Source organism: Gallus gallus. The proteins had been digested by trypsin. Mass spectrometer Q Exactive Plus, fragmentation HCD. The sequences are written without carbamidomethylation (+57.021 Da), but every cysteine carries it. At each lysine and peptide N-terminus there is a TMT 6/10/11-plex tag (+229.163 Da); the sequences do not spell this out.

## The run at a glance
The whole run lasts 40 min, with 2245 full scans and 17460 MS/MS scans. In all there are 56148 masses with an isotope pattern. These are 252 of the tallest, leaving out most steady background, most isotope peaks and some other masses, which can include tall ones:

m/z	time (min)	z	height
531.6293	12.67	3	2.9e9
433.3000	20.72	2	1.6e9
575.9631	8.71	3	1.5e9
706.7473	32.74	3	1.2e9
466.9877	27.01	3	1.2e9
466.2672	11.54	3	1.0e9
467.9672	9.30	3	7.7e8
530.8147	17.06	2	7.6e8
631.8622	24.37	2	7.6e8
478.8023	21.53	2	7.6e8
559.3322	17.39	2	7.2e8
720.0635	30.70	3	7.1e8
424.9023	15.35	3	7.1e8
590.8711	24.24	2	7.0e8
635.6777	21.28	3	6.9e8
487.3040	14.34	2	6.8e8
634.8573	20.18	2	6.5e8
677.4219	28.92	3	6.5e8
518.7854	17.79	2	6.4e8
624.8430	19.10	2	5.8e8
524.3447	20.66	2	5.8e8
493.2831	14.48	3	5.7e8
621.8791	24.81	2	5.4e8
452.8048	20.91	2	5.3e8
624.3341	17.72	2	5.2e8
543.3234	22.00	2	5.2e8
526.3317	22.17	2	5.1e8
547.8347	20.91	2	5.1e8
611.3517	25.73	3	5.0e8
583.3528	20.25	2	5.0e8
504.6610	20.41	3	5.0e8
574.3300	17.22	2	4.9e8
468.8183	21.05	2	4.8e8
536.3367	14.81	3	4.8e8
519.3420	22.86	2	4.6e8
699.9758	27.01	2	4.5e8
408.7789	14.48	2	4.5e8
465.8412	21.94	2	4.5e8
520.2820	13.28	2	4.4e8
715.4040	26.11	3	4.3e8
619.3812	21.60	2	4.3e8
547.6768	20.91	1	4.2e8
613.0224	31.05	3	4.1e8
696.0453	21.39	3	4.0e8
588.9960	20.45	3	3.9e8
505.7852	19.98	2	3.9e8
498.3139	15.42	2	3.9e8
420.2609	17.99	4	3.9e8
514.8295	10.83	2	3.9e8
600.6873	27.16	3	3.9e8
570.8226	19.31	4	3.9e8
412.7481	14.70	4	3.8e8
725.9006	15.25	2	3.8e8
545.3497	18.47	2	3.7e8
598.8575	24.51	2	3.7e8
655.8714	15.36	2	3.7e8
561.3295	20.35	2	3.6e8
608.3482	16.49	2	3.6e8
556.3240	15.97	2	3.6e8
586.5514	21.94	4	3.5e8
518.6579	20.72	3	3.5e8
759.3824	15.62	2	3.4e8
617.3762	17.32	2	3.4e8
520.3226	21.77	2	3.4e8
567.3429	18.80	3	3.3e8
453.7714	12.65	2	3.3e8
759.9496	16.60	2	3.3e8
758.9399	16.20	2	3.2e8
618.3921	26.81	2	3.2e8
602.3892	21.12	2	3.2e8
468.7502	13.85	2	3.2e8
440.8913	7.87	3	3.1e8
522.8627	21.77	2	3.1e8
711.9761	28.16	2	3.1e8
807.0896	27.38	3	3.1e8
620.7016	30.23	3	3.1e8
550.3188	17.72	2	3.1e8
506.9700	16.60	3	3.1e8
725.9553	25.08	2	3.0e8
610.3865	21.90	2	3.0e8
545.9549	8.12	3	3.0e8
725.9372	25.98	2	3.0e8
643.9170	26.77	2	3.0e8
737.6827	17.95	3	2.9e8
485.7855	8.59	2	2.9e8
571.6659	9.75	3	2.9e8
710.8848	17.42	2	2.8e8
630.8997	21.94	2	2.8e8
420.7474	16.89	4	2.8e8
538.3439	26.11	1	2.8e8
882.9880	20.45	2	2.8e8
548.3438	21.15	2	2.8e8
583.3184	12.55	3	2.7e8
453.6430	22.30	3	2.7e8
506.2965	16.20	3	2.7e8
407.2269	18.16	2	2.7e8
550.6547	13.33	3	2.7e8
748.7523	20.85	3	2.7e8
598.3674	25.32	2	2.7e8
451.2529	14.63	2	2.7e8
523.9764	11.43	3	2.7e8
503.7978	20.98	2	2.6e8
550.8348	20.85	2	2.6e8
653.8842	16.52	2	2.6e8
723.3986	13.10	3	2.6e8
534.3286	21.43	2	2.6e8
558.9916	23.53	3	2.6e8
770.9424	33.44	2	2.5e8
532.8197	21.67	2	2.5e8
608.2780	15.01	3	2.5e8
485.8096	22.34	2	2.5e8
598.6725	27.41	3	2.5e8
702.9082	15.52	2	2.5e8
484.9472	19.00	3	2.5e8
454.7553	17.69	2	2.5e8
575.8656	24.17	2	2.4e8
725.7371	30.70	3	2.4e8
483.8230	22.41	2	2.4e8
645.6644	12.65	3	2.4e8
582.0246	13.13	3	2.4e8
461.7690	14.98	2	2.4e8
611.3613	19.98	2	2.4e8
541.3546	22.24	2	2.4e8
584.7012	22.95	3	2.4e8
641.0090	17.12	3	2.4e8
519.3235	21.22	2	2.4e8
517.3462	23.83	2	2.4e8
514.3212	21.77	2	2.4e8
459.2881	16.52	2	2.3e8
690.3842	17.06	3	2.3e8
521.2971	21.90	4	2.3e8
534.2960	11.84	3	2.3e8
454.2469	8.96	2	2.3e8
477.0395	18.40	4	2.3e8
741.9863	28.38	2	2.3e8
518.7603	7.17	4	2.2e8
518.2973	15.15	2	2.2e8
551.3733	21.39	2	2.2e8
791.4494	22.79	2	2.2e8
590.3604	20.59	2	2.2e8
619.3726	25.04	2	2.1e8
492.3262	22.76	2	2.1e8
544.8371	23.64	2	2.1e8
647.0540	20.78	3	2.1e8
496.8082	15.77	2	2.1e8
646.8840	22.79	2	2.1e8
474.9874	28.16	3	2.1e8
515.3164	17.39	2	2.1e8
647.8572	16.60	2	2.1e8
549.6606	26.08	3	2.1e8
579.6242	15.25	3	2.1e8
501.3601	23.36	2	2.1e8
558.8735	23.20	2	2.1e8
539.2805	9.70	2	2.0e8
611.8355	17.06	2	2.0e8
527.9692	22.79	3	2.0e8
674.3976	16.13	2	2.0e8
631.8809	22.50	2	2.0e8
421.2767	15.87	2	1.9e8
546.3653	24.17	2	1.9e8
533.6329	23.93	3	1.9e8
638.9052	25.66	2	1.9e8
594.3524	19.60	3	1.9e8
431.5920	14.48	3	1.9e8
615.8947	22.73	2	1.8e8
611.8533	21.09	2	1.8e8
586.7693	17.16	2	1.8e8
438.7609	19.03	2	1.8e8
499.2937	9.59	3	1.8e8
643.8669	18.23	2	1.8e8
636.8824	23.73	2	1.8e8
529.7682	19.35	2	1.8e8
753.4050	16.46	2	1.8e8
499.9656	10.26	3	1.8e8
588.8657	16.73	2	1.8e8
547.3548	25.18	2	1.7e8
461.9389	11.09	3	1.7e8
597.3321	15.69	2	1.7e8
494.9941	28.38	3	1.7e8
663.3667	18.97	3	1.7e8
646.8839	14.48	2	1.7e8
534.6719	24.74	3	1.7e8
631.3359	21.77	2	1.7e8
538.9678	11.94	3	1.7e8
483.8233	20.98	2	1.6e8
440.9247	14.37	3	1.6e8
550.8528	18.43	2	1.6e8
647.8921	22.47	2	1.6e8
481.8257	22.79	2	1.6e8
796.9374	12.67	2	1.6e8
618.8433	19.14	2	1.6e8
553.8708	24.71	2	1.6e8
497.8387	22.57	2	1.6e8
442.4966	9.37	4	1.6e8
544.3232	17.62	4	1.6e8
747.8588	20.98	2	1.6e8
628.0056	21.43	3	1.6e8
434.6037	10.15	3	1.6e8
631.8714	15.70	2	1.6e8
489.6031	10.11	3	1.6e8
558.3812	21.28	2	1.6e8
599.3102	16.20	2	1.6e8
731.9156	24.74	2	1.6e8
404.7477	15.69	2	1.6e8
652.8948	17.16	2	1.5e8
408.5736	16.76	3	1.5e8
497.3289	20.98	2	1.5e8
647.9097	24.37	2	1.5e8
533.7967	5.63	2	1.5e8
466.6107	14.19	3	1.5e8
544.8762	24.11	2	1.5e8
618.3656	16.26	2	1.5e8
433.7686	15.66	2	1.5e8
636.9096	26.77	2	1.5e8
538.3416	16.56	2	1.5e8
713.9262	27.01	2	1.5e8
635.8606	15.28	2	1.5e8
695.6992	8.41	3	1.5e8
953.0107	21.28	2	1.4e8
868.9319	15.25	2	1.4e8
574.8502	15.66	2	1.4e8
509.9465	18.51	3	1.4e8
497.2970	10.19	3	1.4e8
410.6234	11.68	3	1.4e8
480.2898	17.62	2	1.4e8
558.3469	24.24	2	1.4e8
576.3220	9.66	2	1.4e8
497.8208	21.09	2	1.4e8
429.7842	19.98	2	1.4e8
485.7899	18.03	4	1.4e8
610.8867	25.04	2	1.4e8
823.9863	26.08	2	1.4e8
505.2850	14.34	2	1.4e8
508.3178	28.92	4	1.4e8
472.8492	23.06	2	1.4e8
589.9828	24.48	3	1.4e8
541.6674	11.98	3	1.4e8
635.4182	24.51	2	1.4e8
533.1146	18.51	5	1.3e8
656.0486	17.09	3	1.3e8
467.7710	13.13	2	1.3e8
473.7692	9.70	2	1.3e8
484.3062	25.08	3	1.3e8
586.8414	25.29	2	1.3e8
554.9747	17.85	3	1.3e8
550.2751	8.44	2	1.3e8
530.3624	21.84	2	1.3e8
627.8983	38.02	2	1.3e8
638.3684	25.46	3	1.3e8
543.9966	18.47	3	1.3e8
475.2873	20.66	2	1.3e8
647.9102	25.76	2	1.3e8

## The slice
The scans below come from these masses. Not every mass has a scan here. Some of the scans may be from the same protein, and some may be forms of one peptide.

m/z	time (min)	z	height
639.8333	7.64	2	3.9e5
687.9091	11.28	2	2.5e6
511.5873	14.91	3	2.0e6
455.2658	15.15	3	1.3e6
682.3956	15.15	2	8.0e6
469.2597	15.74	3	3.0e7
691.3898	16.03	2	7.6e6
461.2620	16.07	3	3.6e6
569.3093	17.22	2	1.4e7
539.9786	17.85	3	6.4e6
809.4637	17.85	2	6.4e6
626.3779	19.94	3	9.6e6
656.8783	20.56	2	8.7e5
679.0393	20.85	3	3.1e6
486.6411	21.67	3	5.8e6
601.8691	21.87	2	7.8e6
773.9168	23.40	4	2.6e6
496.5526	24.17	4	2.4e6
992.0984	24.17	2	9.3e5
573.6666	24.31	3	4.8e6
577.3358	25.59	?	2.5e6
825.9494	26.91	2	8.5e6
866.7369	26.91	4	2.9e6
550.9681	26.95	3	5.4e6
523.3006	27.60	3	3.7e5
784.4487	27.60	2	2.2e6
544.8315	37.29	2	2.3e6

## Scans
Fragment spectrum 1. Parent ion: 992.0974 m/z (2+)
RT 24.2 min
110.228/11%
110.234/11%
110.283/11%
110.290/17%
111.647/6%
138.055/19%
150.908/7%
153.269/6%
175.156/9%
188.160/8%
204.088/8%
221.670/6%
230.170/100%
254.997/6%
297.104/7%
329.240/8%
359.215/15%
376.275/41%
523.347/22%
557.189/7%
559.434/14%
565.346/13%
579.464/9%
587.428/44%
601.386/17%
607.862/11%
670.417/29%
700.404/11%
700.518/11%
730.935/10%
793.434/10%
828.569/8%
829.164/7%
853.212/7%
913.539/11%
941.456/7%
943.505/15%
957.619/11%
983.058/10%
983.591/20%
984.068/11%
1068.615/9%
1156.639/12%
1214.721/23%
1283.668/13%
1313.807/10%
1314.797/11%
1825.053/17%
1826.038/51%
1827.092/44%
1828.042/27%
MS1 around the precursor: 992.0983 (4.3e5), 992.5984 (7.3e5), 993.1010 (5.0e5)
Top candidate: KLQEQEVFFK (0.99)
Source protein: non-specific serine/threonine protein kinase (SLK, E1BQV7)
Fragment assignments: 230.170 cleaved tag | 587.428 b1 | 376.275 y1 | 670.417 y3 | 1214.721 b6 | 523.347 y2 | 983.591 parent-NH3^2+ | 559.434 a1 | 1283.668 y8 | 957.619 b4 | 700.518 b2 | 607.862 b6^2+ | 730.935 b8^2+ | 1313.807 b7 | 828.569 b3

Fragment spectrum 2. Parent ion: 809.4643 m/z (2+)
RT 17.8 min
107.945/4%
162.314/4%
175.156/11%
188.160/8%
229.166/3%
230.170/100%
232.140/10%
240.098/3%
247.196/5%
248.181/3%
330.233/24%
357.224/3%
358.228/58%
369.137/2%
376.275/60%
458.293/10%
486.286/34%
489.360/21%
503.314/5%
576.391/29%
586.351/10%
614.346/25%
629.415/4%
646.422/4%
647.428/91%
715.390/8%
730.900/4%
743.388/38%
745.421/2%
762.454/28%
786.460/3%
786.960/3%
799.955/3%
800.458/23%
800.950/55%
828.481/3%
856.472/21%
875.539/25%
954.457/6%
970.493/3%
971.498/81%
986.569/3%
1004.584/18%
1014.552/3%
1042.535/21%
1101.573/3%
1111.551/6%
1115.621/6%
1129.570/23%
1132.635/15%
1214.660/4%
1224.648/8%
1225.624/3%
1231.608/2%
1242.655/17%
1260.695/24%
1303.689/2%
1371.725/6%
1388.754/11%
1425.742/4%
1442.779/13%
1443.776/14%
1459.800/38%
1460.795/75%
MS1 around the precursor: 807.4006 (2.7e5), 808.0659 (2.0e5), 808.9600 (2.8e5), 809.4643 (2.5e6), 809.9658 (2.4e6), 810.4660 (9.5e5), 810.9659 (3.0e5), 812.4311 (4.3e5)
Top candidate: QQQELDASLK (0.99)
Source protein: non-specific serine/threonine protein kinase (SLK, E1BQV7)
Fragment assignments: 230.170 cleaved tag | 647.428 y4 | 971.498 b6 | 376.275 y1 | 358.228 b1 | 800.950 parent-NH3^2+ | 743.388 b4 | 486.286 b2 | 576.391 y3 | 762.454 y5 | 614.346 b3 | 875.539 y6 | 330.233 a1 | 1260.695 y9 | 800.458 parent-H2O^2+ | 1129.570 b8 | 856.472 b5 | 489.360 y2 | 1042.535 b7 | 1004.584 y7 | 1242.655 b9 | 1132.635 y8 | 458.293 a2 | 586.351 a3 | 1224.648 b9-H2O | 715.390 a4 | 1111.551 b8-H2O | 1115.621 y8-NH3 | 1214.660 a9 | 629.415 y4-H2O | 1101.573 a8 | 828.481 a5 | 986.569 y7-H2O | 1225.624 b9-NH3

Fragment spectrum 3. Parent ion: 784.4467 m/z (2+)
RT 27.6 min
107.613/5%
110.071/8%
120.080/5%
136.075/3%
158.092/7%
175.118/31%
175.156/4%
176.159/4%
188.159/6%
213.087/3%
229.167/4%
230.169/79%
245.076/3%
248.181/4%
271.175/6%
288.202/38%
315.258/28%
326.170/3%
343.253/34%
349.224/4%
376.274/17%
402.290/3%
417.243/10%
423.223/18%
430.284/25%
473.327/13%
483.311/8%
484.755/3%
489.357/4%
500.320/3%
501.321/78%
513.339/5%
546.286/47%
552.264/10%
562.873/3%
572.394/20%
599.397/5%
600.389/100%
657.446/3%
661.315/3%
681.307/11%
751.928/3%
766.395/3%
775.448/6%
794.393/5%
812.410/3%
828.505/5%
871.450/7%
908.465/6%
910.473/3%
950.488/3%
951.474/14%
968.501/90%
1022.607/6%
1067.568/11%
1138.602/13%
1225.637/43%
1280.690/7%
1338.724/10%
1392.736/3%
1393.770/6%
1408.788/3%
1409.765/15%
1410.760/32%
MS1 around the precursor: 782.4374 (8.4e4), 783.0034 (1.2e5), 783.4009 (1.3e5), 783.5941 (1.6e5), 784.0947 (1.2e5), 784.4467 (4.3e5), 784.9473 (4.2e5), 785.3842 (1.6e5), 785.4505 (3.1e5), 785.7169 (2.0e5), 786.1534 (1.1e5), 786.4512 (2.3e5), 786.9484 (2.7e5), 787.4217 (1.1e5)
Top candidate: ISAVPPLDEELR (0.99)
Source protein: Rab3 GTPase-activating protein catalytic subunit (RAB3GAP1, A0A8V0ZAZ7)
Fragment assignments: 600.389 b4 | 968.501 y8 | 230.169 cleaved tag | 501.321 b3 | 546.286 y4 | 1225.637 y11 | 288.202 y2 | 343.253 b1 | 175.118 y1 | 315.258 a1 | 430.284 b2 | 572.394 a4 | 423.223 int. PPLD | 951.474 y8-NH3 | 1138.602 y10 | 473.327 a3 | 681.307 int. PPLDEE | 1067.568 y9 | 552.264 int. PPLDE | 417.243 y3 | 483.311 b3-H2O | 158.092 y1-NH3 | 1280.690 b10 | 871.450 y7 | 1022.607 b8 | 271.175 y2-NH3 | 1393.770 b11 | 661.315 y5 | 402.290 a2 | 245.076 int. DE | 484.755 y8^2+ | 326.170 int. PLD | 950.488 y8-H2O

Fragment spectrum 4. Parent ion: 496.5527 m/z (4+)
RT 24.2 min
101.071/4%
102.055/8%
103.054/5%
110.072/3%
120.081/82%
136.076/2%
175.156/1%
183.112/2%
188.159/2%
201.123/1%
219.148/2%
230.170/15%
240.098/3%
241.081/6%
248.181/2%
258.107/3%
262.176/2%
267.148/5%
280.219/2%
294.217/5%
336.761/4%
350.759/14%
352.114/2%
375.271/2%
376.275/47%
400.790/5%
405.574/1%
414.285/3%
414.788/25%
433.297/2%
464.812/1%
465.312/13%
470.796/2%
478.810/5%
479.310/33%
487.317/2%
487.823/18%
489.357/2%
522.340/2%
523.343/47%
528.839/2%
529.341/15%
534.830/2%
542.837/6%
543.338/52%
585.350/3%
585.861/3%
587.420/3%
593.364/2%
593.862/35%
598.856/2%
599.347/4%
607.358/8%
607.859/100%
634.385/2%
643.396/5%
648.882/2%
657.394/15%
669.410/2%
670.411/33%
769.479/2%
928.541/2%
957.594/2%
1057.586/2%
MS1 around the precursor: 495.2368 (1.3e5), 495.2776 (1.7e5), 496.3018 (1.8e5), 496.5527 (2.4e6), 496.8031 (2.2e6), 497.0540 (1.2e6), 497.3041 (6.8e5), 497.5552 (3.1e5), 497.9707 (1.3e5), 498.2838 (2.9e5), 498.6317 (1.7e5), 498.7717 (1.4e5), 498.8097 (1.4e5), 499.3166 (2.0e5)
Same neutral mass as scan 1, in a different charge state and at about the same time. Recurring here: that scan's b6^2+, y1, y2 and y3.
Top candidate: KLQEQEVFFK (0.99)
Source protein: non-specific serine/threonine protein kinase (SLK, E1BQV7)
Fragment assignments: 607.859 b6^2+ | 120.081 immonium F | 543.338 b5^2+ | 523.343 y2 | 376.275 y1 | 479.310 b4^2+ | 670.411 y3 | 414.788 b3^2+ | 657.394 b7^2+ | 230.170 cleaved tag | 350.759 b2^2+ | 102.055 immonium E | 294.217 b1^2+ | 599.347 b6-NH3^2+ | 101.071 immonium Q | 258.107 int. QE | 240.098 int. QE-H2O | 262.176 y2^2+ | 769.479 y4 | 598.856 b6-H2O^2+ | 470.796 b4-NH3^2+ | 534.830 b5-NH3^2+ | 648.882 b7-NH3^2+

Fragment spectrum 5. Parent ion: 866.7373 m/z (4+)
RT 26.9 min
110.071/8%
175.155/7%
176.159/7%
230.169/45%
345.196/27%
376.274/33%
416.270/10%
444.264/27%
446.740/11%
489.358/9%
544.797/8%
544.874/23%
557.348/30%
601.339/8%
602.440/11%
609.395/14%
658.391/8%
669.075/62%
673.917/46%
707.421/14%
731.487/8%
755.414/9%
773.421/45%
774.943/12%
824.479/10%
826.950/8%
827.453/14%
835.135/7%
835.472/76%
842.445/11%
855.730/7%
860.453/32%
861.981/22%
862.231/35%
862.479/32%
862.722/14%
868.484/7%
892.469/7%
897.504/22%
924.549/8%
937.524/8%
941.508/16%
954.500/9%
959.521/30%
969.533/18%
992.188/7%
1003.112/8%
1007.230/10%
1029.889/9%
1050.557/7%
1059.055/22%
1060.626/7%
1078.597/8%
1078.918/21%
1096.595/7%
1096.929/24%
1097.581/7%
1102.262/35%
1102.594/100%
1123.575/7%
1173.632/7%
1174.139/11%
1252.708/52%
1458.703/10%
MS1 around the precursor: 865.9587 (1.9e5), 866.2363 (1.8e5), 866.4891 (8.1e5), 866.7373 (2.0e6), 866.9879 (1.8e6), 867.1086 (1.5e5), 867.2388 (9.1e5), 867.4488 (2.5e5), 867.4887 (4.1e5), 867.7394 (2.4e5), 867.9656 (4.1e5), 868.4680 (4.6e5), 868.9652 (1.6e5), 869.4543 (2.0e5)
Top candidate: DVITDSVPSAEDKVSDEEKELIK picked at isotope +1 (0.99)
Source protein: non-specific serine/threonine protein kinase (SLK, E1BQV7)
Fragment assignments: 835.472 y16^3+ | 669.075 y11^3+ | 1252.708 y16^2+ | 673.917 y7^2+ | 773.421 b5 | 230.169 cleaved tag | 862.231 parent-NH3^4+ | 376.274 y1 | 862.479 parent-NH3^4+ iso1 | 860.453 b6 | 959.521 b7 | 557.348 b3 | 345.196 b1 | 444.264 b2 | 544.874 y5^2+ | 1059.055 b16^2+ | 897.504 y18^3+ | 861.981 parent-H2O^4+ | 969.533 y20^3+ | 941.508 b7-H2O | 609.395 y6^2+ | 707.421 y12^3+ | 862.722 parent-NH3^4+ iso2 | 774.943 y9^2+ | 602.440 y3 | 842.445 b6-H2O | 1007.230 y21^3+ | 416.270 a2 | 824.479 y10^2+ | 1458.703 b12 | 489.358 y2 | 755.414 b5-H2O | 954.500 b20^3+ | 1029.889 b22^3+ | 731.487 y4 | 658.391 b4 | 1003.112 y11^2+ | 1060.626 y12^2+ | 868.484 y17^3+ | 1123.575 b17^2+ | 992.188 b21^3+

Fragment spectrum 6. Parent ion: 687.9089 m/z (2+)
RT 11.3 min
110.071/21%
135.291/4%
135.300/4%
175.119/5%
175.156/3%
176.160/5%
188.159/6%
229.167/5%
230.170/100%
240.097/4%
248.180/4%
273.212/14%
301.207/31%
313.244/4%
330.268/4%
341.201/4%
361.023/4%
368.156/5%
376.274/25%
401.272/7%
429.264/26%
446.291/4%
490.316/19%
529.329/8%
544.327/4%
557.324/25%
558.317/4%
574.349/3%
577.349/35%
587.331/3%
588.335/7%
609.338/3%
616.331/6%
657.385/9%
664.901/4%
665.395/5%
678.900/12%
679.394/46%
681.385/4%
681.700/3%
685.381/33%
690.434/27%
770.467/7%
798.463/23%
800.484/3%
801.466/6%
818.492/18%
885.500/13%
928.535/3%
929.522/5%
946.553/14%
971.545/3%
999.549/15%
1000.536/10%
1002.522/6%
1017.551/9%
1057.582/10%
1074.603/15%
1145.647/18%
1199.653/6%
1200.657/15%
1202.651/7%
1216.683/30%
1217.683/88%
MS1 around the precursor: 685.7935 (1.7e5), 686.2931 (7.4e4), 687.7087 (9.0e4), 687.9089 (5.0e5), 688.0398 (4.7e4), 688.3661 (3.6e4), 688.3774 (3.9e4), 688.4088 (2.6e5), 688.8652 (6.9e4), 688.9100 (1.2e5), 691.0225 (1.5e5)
Top candidate: AQQQLSNK (0.99)
Source protein: non-specific serine/threonine protein kinase (SLK, E1BQV7)
Fragment assignments: 230.170 cleaved tag | 679.394 parent-NH3^2+ | 577.349 y3 | 685.381 b4 | 301.207 b1 | 690.434 y4 | 429.264 b2 | 376.274 y1 | 557.324 b3 | 798.463 b5 | 490.316 y2 | 818.492 y5 | 1074.603 y7 | 999.549 b7 | 273.212 a1 | 946.553 y6 | 885.500 b6 | 678.900 parent-H2O^2+ | 1057.582 y7-NH3 | 657.385 a4 | 529.329 a3 | 401.272 a2 | 770.467 a5 | 801.466 y5-NH3 | 929.522 y6-NH3 | 971.545 a7 | 928.535 y6-H2O | 800.484 y5-H2O

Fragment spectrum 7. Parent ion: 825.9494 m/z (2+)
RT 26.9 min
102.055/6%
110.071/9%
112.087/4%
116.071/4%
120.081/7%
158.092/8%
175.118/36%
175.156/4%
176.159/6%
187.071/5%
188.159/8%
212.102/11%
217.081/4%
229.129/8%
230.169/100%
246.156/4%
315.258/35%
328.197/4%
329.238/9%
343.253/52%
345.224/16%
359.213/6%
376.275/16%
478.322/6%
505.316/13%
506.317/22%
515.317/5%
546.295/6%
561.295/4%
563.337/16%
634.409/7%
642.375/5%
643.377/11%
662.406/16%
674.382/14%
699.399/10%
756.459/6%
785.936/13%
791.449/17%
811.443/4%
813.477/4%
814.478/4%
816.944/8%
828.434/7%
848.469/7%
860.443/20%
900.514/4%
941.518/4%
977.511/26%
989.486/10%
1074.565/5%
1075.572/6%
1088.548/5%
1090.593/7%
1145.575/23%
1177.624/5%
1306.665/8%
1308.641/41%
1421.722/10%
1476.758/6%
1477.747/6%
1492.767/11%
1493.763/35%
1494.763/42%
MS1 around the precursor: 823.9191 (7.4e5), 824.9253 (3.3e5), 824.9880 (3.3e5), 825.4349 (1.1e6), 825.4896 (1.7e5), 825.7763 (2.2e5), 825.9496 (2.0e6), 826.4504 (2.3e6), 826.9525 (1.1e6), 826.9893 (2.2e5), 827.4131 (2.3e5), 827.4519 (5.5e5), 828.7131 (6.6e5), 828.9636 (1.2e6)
Top candidate: LYGVEGELSEVAR (0.99)
Source protein: Diphosphomevalonate decarboxylase (MVD, A0A8V0Y2W7)
Fragment assignments: 230.169 cleaved tag | 343.253 b1 | 1308.641 y12 | 175.118 y1 | 315.258 a1 | 977.511 b7 | 1145.575 y11 | 506.317 b2 | 860.443 y8 | 791.449 b5 | 563.337 b3 | 662.406 b4 | 345.224 y3 | 674.382 y6 | 989.486 y9 | 158.092 y1-NH3 | 1306.665 b10 | 229.129 y2-NH3 | 816.944 parent-H2O^2+ | 848.469 b6 | 1090.593 b8 | 634.409 a4 | 102.055 immonium E | 478.322 a2 | 1177.624 b9 | 1088.548 y10 | 187.071 int. EG | 328.197 y3-NH3 | 561.295 y5 | 217.081 int. SE | 246.156 y2 | 112.087 immonium R-NH3
Probably co-isolated: VWQLGSSSPNFTLEGHEK, charge 3, m/z 825.44; its peaks: 376.275 y1 | 505.316 y2 | 515.317 b2 | 642.375 y3 | 643.377 b3 | 699.399 y4 | 756.459 b4 | 813.477 b5 | 828.434 y5 | 900.514 b6 | 941.518 y6

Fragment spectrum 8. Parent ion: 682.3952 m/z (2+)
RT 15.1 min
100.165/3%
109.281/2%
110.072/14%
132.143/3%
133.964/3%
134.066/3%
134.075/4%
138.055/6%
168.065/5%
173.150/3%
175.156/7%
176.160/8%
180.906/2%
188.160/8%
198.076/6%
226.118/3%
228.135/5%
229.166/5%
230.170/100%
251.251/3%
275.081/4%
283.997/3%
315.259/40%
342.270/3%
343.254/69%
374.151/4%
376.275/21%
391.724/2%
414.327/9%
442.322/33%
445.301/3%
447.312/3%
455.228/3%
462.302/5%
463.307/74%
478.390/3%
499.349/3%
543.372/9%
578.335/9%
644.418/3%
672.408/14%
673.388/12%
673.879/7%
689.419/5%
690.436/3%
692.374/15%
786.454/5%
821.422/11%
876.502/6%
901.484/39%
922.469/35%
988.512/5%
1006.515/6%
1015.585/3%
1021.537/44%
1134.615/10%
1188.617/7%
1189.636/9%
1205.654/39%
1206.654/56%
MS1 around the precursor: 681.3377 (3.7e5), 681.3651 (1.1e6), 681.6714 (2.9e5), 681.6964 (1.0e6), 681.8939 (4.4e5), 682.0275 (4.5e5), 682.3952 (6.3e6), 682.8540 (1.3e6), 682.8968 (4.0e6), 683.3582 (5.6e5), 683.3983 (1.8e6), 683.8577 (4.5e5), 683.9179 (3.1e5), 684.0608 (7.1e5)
Top candidate: IVTENDSK (0.99)
Source protein: non-specific serine/threonine protein kinase (SLK, E1BQV7)
Fragment assignments: 230.170 cleaved tag | 463.307 y2 | 343.254 b1 | 1021.537 y7 | 315.259 a1 | 901.484 b6 | 922.469 y6 | 442.322 b2 | 376.275 y1 | 692.374 y4 | 672.408 b4 | 673.388 parent-H2O^2+ | 821.422 y5 | 543.372 b3 | 414.327 a2 | 578.335 y3 | 673.879 parent-NH3^2+ | 786.454 b5 | 988.512 b7 | 644.418 a4 | 445.301 y2-H2O

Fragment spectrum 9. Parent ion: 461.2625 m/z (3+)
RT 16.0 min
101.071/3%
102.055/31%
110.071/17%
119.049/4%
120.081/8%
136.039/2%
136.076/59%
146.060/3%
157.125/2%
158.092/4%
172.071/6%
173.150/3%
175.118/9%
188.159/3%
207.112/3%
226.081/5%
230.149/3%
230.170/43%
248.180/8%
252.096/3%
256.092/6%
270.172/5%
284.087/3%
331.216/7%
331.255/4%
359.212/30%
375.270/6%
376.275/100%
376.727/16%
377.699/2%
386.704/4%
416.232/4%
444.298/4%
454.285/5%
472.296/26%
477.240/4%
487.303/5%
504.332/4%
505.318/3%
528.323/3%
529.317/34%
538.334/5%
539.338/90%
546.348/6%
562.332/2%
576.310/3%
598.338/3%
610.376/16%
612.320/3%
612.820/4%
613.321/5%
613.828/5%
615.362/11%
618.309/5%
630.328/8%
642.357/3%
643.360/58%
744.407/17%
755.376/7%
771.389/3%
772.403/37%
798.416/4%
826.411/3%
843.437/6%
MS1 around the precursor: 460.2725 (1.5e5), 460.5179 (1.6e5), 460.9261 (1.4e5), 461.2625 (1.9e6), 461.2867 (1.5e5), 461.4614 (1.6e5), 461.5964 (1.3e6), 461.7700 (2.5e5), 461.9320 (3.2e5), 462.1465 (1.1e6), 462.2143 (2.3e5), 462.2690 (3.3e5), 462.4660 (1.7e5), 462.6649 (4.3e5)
Top candidate: ELGNEAYK (0.99)
Source protein: Stress-induced-phosphoprotein 1 (STIP1, A0A8V0X7X7)
Fragment assignments: 376.275 y1 | 539.338 y2 | 136.076 immonium Y | 643.360 b4 | 230.170 cleaved tag | 772.403 b5 | 529.317 b3 | 102.055 immonium E | 359.212 b1 | 472.296 b2 | 744.407 a5 | 610.376 y3 | 615.362 a4 | 331.216 a1 | 755.376 b5-NH3 | 843.437 b6 | 172.071 int. GN | 270.172 y2^2+ | 454.285 b2-H2O | 444.298 a2 | 826.411 b6-NH3

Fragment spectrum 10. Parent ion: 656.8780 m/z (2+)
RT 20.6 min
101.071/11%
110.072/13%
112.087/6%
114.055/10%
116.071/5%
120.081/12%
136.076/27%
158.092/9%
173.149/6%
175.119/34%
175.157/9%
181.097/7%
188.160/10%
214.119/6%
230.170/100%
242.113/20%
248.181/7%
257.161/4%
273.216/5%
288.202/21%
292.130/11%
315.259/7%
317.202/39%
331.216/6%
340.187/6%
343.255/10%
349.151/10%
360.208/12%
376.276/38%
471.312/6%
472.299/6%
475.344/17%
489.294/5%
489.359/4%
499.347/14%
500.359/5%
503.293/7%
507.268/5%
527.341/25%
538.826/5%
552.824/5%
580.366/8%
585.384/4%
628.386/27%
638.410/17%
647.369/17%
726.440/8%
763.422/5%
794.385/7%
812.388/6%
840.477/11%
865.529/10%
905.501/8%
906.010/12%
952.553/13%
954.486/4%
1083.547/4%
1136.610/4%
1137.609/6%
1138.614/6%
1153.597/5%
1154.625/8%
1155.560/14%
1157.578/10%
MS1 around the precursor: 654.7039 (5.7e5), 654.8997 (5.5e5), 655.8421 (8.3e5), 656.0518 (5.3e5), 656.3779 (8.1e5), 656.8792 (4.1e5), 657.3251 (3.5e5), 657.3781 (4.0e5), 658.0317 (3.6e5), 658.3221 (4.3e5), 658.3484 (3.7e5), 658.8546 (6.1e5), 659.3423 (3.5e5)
Top candidate: no confident match

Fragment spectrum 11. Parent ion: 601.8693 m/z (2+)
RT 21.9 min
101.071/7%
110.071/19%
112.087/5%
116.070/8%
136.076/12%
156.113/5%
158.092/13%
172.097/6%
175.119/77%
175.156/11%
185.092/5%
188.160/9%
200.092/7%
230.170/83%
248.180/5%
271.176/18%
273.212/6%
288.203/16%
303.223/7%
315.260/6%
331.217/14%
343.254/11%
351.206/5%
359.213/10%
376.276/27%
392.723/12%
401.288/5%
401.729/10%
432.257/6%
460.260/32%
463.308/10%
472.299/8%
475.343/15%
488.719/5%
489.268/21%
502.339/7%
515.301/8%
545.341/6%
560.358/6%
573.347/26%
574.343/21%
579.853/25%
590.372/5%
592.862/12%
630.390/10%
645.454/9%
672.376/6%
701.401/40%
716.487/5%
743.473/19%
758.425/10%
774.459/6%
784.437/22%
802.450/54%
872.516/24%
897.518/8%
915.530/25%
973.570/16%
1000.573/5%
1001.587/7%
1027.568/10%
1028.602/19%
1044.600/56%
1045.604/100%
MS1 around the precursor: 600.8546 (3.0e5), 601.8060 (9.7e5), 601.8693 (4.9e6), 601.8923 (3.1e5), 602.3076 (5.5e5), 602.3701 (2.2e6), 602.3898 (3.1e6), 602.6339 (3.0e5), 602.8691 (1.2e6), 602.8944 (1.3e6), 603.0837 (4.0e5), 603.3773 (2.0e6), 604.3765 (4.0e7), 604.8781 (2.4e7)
Top candidate: TELQTIIR (0.99)
Source protein: Telomeric repeat-binding factor 2 (TERF2, Q9PU53)
Fragment assignments: 230.170 cleaved tag | 175.119 y1 | 802.450 b5 | 701.401 b4 | 460.260 b2 | 573.347 b3 | 915.530 b6 | 872.516 y7 | 784.437 b5-H2O | 1028.602 b7 | 743.473 y6 | 271.176 y2-NH3 | 288.203 y2 | 331.217 b1 | 158.092 y1-NH3 | 592.862 parent-H2O^2+ | 630.390 y5 | 897.518 b6-H2O | 502.339 y4 | 303.223 a1 | 101.071 immonium Q | 774.459 a5 | 432.257 a2 | 545.341 a3 | 112.087 immonium R-NH3 | 401.288 y3

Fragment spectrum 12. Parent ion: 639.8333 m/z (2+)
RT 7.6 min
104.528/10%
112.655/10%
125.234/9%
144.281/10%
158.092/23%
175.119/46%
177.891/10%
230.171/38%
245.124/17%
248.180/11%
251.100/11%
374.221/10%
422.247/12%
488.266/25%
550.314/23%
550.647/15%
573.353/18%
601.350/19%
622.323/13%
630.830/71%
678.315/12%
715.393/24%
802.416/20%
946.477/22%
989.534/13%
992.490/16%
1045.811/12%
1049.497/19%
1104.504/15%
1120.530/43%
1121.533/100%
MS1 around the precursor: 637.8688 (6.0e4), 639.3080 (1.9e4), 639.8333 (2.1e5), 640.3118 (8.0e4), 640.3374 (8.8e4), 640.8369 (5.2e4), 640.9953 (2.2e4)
Top candidate: GSNLNSSGASR (0.99)
Source protein: Ubinuclein 2 (UBN2, A0A8V0YAW5)
Fragment assignments: 630.830 parent-H2O^2+ | 175.119 y1 | 230.171 cleaved tag | 488.266 b3 | 715.393 b5 | 158.092 y1-NH3 | 946.477 b8 | 601.350 b4 | 573.353 a4 | 245.124 y2-NH3 | 678.315 y7 | 374.221 b2

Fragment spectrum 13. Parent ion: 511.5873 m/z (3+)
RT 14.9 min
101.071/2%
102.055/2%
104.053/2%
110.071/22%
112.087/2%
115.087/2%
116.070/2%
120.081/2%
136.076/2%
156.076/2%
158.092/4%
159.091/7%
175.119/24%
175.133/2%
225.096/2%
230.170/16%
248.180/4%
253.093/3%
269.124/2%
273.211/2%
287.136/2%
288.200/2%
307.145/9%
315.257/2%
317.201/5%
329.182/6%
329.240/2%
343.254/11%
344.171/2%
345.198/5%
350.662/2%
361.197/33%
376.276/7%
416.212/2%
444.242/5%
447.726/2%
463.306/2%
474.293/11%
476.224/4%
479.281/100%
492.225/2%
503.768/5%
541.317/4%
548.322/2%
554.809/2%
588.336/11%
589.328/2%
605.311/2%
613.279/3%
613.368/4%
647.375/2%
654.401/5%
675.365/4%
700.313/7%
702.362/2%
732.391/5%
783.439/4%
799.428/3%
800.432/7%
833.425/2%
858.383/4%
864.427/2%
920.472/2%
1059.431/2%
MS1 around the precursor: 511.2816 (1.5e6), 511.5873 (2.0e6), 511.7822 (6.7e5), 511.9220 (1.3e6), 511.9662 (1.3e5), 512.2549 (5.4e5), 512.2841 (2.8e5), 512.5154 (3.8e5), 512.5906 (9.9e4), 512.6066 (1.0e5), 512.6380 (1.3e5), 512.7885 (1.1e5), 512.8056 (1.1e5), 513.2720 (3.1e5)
Top candidate: LMNSGTSHDWR (0.99)
Source protein: Transcription initiation factor TFIID subunit 2 (TAF2, Q5ZIT8)
Fragment assignments: 361.197 y2 | 175.119 y1 | 110.071 immonium H | 230.170 cleaved tag | 343.254 b1 | 474.293 b2 | 588.336 b3 | 307.145 y4^2+ | 159.091 immonium W | 700.313 y5 | 732.391 b5 | 476.224 y3 | 158.092 y1-NH3 | 858.383 y7 | 675.365 b4 | 613.279 y4 | 253.093 int. HD | 225.096 int. SH | 344.171 y2-NH3 | 920.472 b7 | 112.087 immonium R-NH3 | 104.053 immonium M | 350.662 y5^2+ | 315.257 a1 | 647.375 a4

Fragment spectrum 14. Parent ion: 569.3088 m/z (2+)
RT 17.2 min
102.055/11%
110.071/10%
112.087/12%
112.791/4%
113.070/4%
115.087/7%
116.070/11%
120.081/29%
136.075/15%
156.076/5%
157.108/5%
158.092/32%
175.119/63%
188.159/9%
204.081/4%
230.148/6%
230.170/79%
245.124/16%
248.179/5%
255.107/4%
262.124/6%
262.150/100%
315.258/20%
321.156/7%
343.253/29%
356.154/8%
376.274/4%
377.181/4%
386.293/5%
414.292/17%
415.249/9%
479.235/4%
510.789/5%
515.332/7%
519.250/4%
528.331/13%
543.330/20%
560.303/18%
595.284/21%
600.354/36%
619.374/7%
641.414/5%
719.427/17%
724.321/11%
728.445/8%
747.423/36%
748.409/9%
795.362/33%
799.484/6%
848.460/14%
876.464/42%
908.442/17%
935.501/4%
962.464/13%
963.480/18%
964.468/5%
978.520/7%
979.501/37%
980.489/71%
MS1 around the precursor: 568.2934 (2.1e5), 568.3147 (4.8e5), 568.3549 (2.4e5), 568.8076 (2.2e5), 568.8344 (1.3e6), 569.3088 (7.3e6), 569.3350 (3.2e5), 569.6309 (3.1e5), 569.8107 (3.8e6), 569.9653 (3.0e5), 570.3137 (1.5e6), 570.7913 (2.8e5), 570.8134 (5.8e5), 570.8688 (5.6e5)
Top candidate: LAEGFESR (0.99)
Source protein: Rab3 GTPase-activating protein catalytic subunit (RAB3GAP1, A0A8V0ZAZ7)
Fragment assignments: 262.150 y2 | 230.170 cleaved tag | 175.119 y1 | 876.464 b6 | 600.354 b4 | 747.423 b5 | 795.362 y7 | 158.092 y1-NH3 | 120.081 immonium F | 343.253 b1 | 595.284 y5 | 315.258 a1 | 543.330 b3 | 560.303 parent-H2O^2+ | 719.427 a5 | 414.292 b2 | 245.124 y2-NH3 | 112.087 immonium R-NH3 | 102.055 immonium E | 724.321 y6 | 157.108 y1-H2O | 386.293 a2

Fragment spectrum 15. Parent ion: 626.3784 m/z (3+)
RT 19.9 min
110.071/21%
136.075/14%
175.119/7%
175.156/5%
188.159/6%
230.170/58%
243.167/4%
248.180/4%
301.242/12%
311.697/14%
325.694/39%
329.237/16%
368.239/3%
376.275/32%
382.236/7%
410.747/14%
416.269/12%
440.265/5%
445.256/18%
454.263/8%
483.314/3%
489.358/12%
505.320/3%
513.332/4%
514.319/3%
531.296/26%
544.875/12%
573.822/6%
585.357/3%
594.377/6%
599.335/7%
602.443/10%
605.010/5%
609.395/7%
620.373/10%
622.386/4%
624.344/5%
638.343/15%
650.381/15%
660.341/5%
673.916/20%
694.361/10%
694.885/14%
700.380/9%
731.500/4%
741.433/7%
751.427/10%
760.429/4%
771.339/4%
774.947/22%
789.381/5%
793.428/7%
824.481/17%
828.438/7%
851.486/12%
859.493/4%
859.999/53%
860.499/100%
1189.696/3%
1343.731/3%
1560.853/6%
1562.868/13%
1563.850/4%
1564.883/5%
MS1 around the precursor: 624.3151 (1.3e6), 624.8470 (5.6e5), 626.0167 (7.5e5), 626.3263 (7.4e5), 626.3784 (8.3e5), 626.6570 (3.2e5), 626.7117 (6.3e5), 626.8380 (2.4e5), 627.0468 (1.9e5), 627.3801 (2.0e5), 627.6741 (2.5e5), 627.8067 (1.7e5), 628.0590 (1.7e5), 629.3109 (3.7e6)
Top candidate: VSDEEKELIK (0.99)
Source protein: non-specific serine/threonine protein kinase (SLK, E1BQV7)
Fragment assignments: 230.170 cleaved tag | 376.275 y1 | 531.296 b3 | 774.947 y9^2+ | 673.916 y7^2+ | 329.237 b1 | 638.343 b7^2+ | 694.885 b8^2+ | 544.875 y5^2+ | 416.269 b2 | 301.242 a1 | 489.358 y2 | 602.443 y3 | 620.373 parent-H2O^3+ | 751.427 b9^2+ | 609.395 y6^2+ | 573.822 b6^2+ | 789.381 b5 | 660.341 b4

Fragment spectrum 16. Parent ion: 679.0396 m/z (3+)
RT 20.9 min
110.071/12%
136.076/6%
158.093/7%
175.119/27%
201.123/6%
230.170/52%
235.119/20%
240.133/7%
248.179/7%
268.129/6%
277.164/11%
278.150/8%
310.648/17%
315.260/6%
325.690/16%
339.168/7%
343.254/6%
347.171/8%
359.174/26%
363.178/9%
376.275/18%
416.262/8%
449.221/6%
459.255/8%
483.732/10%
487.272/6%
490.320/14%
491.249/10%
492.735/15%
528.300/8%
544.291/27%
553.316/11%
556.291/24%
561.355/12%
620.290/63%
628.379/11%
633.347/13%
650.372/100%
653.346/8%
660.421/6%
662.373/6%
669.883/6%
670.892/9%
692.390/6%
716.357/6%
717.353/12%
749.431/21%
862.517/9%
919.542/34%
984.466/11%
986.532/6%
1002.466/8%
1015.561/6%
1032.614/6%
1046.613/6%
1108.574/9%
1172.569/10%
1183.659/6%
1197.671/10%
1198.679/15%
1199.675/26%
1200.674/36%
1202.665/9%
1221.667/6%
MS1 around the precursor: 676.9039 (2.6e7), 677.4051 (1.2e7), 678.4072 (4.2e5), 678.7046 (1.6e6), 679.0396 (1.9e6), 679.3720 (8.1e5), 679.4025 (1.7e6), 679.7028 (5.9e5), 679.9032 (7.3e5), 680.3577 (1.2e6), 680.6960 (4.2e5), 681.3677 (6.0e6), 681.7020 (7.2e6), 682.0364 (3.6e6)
Top candidate: M[+15.9949]NEPPTSLGLVPHQIR picked at isotope +1 (0.99)
Source protein: Ubiquitin-like modifier-activating enzyme ATG7 (ATG7, Q5ZKY2)
Fragment assignments: 650.372 y5 | 620.290 b3 | 230.170 cleaved tag | 919.542 y8 | 175.119 y1 | 556.291 b3-CH4SO | 749.431 y6 | 235.119 int. PH | 325.690 y5^2+ | 633.347 y5-NH3 | 110.071 immonium H | 717.353 b4 | 984.466 b7-H2O | 277.164 y4^2+ | 553.316 y4 | 491.249 b2 | 1172.569 b9 | 1108.574 b9-CH4SO | 363.178 int. PHQ | 862.517 y7 | 416.262 y3 | 1002.466 b7 | 653.346 b4-CH4SO | 158.093 y1-NH3 | 1221.667 b10-CH4SO | 1032.614 y9 | 201.123 int. SL

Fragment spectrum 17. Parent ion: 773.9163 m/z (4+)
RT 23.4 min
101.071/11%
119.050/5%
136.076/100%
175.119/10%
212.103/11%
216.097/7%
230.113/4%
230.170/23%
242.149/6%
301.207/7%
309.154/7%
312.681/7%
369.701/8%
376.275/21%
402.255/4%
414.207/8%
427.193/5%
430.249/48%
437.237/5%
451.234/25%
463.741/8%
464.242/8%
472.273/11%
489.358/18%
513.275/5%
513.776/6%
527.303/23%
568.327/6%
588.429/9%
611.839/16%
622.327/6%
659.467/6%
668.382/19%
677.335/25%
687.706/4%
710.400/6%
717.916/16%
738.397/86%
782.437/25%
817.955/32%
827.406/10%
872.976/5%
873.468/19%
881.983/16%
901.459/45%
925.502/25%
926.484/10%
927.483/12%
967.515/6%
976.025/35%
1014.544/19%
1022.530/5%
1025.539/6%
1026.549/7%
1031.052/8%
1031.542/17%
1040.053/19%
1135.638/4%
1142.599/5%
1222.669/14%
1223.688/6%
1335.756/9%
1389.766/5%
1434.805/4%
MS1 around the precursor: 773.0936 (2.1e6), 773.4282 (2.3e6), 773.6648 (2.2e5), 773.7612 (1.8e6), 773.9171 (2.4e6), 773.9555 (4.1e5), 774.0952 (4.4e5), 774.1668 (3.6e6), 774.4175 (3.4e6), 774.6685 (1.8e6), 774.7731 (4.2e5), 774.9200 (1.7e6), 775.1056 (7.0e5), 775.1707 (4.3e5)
Top candidate: AEPPNYLQTSQAEVLSTKPNYQR (0.99)
Source protein: DSN1 homolog, MIS12 kinetochore complex component (DSN1, A0A8V0XMI3)
Fragment assignments: 136.076 immonium Y | 738.397 b5 | 430.249 b2 | 901.459 b6 | 976.025 y15^2+ | 817.955 y12^2+ | 925.502 y14^2+ | 782.437 y11^2+ | 677.335 y5 | 230.170 cleaved tag | 527.303 b3 | 668.382 y9^2+ | 1014.544 b7 | 873.468 y13-NH3^2+ | 1040.053 y16^2+ | 1031.542 y16-NH3^2+ | 717.916 y10^2+ | 611.839 y8^2+ | 881.983 y13^2+ | 1222.669 y8 | 101.071 immonium Q | 212.103 int. PN | 175.119 y1 | 1335.756 y9 | 1031.052 y16-H2O^2+ | 309.154 int. PPN | 216.097 int. SQ | 301.207 b1 | 568.327 y7^2+ | 242.149 int. LQ | 967.515 y15-NH3^2+ | 710.400 a5 | 1142.599 b8 | 872.976 y13-H2O^2+ | 230.113 int. QT | 1135.638 y7 | 402.255 a2
Probably co-isolated: GGQPEEVVVDGSSSTAVLK, charge 3, m/z 773.09; its peaks: 376.275 y1 | 472.273 b3 | 489.358 y2 | 588.429 y3 | 659.467 y4 | 827.406 b6 | 1025.539 b8

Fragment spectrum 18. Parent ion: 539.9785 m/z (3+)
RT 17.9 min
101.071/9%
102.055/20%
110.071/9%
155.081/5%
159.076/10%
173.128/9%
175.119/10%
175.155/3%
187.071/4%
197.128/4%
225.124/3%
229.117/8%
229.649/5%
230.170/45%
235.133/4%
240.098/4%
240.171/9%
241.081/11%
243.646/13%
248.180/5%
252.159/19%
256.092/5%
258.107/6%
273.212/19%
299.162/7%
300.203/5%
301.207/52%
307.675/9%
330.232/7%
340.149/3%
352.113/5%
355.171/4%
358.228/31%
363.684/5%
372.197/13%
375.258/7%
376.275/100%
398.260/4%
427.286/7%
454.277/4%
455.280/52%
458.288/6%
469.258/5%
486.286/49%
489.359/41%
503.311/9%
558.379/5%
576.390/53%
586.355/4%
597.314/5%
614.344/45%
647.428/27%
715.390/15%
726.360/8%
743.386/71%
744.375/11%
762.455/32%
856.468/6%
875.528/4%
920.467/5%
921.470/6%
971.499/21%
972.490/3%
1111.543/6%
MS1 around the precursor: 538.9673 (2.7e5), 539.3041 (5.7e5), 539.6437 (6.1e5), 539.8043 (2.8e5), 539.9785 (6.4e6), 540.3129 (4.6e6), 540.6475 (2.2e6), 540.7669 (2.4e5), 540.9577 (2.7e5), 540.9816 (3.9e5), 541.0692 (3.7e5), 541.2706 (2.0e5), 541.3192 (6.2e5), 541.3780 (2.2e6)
The same neutral mass as scan 2, at another charge and at about the same time. The peaks in common include scan 2's b4, b5, b6, y1, y2, y3, y4 and y5.
Top candidate: QQQELDASLK (0.99)
Source protein: non-specific serine/threonine protein kinase (SLK, E1BQV7)
Fragment assignments: 376.275 y1 | 743.386 b4 | 576.390 y3 | 486.286 b2 | 614.344 b3 | 230.170 cleaved tag | 489.359 y2 | 762.455 y5 | 358.228 b1 | 647.428 y4 | 971.499 b6 | 102.055 immonium E | 715.390 a4 | 159.076 int. AS | 101.071 immonium Q | 726.360 b4-NH3 | 229.117 int. LD | 330.232 a1 | 458.288 a2 | 258.107 int. QE | 856.468 b5 | 469.258 b2-NH3 | 558.379 y3-H2O | 597.314 b3-NH3 | 586.355 a3 | 240.098 int. QE-H2O | 187.071 int. DA

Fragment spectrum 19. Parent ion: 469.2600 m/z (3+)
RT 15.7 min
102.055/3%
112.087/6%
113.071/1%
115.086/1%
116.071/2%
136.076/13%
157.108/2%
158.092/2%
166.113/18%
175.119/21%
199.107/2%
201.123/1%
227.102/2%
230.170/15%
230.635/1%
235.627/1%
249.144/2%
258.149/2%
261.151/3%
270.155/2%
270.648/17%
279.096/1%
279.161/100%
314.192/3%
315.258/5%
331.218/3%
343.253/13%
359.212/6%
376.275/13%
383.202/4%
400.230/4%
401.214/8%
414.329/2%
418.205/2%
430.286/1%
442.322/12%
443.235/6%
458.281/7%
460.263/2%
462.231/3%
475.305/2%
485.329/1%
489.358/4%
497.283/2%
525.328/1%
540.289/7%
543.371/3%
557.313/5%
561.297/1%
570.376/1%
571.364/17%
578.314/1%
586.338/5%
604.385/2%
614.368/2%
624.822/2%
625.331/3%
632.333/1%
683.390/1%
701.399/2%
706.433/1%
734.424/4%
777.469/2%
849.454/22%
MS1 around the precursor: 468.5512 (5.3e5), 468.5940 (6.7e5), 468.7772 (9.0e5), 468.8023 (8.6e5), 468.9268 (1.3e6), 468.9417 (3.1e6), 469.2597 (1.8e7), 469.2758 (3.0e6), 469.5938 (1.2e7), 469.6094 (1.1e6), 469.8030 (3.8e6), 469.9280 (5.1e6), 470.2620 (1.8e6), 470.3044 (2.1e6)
Top candidate: LVEYDPERR (0.99)
Source protein: H/ACA ribonucleoprotein complex subunit DKC1 (DKC1, Q5ZJH9)
Fragment assignments: 279.161 y4^2+ | 849.454 b5 | 175.119 y1 | 166.113 y2^2+ | 270.648 y4-NH3^2+ | 571.364 b3 | 230.170 cleaved tag | 136.076 immonium Y | 343.253 b1 | 442.322 b2 | 540.289 y4-NH3 | 112.087 immonium R-NH3 | 443.235 y3-NH3 | 315.258 a1 | 557.313 y4 | 734.424 b4 | 383.202 int. PER | 543.371 a3 | 102.055 immonium E | 314.192 y2-NH3 | 331.218 y2 | 158.092 y1-NH3 | 460.263 y3 | 227.102 int. PE | 199.107 int. PE-CO | 157.108 y1-H2O | 414.329 a2 | 418.205 y6^2+ | 270.155 y4-H2O^2+ | 230.635 y3^2+ | 279.096 int. YD | 706.433 a4

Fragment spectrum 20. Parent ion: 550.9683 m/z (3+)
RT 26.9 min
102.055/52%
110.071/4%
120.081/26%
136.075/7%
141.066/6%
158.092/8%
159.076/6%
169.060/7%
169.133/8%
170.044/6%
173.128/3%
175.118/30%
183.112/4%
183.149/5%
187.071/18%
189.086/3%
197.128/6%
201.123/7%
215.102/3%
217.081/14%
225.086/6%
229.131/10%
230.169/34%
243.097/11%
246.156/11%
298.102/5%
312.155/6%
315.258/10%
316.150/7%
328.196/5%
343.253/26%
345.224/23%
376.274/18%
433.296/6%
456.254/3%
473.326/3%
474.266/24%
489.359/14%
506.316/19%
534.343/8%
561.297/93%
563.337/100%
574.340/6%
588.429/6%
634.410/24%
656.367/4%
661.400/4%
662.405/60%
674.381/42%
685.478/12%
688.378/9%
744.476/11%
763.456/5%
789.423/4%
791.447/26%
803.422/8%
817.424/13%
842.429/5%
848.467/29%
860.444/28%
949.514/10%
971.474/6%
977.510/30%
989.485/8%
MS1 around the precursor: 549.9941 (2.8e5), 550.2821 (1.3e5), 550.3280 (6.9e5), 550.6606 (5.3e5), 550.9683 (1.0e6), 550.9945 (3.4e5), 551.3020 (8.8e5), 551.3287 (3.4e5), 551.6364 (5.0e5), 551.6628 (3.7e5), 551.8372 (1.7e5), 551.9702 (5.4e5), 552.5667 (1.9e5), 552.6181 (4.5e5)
Same neutral mass as scan 7, in a different charge state and at about the same time. The peaks in common include that scan's b7, y1, y2, y3, y5, y6, y8 and y9.
Top candidate: LYGVEGELSEVAR (0.99)
Source protein: Diphosphomevalonate decarboxylase (MVD, A0A8V0Y2W7)
Fragment assignments: 563.337 b3 | 561.297 y5 | 662.405 b4 | 102.055 immonium E | 674.381 y6 | 230.169 cleaved tag | 175.118 y1 | 977.510 b7 | 848.467 b6 | 860.444 y8 | 791.447 b5 | 343.253 b1 | 474.266 y4 | 634.410 a4 | 345.224 y3 | 506.316 b2 | 187.071 int. EG | 217.081 int. SE | 246.156 y2 | 315.258 a1 | 229.131 y2-NH3 | 949.514 a7 | 989.485 y9 | 803.422 y7 | 158.092 y1-NH3 | 201.123 int. LS | 316.150 int. SEV | 169.060 int. EG-H2O | 136.075 immonium Y | 159.076 int. EG-CO | 971.474 y9-H2O | 763.456 a5 | 842.429 y8-H2O | 328.196 y3-NH3 | 183.112 int. LS-H2O | 656.367 y6-H2O | 173.128 int. LS-CO | 189.086 int. SE-CO | 456.254 y4-H2O

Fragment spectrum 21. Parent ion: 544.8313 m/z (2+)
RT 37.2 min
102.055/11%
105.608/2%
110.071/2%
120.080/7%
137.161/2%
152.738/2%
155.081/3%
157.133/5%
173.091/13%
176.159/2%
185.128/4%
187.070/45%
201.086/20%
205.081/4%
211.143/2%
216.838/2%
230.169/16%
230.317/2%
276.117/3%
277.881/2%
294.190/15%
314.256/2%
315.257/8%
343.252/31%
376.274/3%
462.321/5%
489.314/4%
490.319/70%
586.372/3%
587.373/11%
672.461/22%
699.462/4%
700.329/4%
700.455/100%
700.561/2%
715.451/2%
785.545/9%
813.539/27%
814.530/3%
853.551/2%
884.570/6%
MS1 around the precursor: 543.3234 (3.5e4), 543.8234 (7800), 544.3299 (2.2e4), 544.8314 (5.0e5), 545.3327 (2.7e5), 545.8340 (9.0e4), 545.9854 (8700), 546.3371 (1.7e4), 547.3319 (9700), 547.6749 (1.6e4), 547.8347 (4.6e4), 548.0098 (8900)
Top candidate: IFPLLAEG (0.99)
Source protein: CD72 molecule like 1 (CD72L1, A0A8V0Y4L4)
Fragment assignments: 700.455 b4 | 490.319 b2 | 187.070 y2-H2O | 343.252 b1 | 813.539 b5 | 672.461 a4 | 201.086 int. AE | 230.169 cleaved tag | 173.091 int. AE-CO | 587.373 b3 | 102.055 immonium E | 785.545 a5 | 315.257 a1 | 120.080 immonium F | 884.570 b6 | 157.133 int. LA-CO | 462.321 a2 | 185.128 int. LA | 205.081 y2 | 276.117 y3 | 211.143 int. PL

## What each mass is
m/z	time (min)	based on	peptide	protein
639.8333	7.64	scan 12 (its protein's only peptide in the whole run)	GSNLNSSGASR	UBN2 (rests on one peptide)
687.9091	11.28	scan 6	AQQQLSNK	SLK
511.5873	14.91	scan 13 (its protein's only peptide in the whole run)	LMNSGTSHDWR	TAF2 (rests on one peptide)
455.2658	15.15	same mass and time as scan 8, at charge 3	IVTENDSK	SLK
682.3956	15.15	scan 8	IVTENDSK	SLK
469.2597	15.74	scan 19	LVEYDPERR	DKC1
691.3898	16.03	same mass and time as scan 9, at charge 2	ELGNEAYK	STIP1
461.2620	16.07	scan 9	ELGNEAYK	STIP1
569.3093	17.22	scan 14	LAEGFESR	RAB3GAP1
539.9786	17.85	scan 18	QQQELDASLK	SLK
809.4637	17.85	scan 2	QQQELDASLK	SLK
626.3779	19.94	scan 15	VSDEEKELIK	SLK
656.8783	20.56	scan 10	no label	-
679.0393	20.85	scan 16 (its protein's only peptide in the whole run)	M[+15.9949]NEPPTSLGLVPHQIR picked at isotope +1	ATG7 (rests on one peptide)
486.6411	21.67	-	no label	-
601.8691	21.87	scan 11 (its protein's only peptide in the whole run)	TELQTIIR	TERF2 (rests on one peptide)
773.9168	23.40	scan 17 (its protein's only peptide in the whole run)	AEPPNYLQTSQAEVLSTKPNYQR	DSN1 (rests on one peptide)
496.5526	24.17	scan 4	KLQEQEVFFK	SLK
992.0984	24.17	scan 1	KLQEQEVFFK	SLK
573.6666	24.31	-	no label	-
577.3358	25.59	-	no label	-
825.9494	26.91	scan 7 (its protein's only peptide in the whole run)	LYGVEGELSEVAR	MVD (rests on one peptide)
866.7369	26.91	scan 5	DVITDSVPSAEDKVSDEEKELIK picked at isotope +1	SLK
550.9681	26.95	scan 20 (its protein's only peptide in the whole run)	LYGVEGELSEVAR	MVD (rests on one peptide)
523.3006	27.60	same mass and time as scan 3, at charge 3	ISAVPPLDEELR	RAB3GAP1
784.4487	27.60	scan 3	ISAVPPLDEELR	RAB3GAP1
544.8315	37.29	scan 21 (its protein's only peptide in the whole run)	IFPLLAEG	CD72L1 (rests on one peptide)

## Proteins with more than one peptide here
- Scans 1, 2, 4, 5, 6, 8, 15 and 18: 6 peptides of non-specific serine/threonine protein kinase (SLK, E1BQV7). These scans cover residues 546-568, 834-841, 866-873, 989-998 and 1218-1227 of its 1257 residues.
- Scans 3 and 14: 2 peptides of Rab3 GTPase-activating protein catalytic subunit (RAB3GAP1, A0A8V0ZAZ7). These scans cover residues 449-456 and 942-953 of its 1021 residues.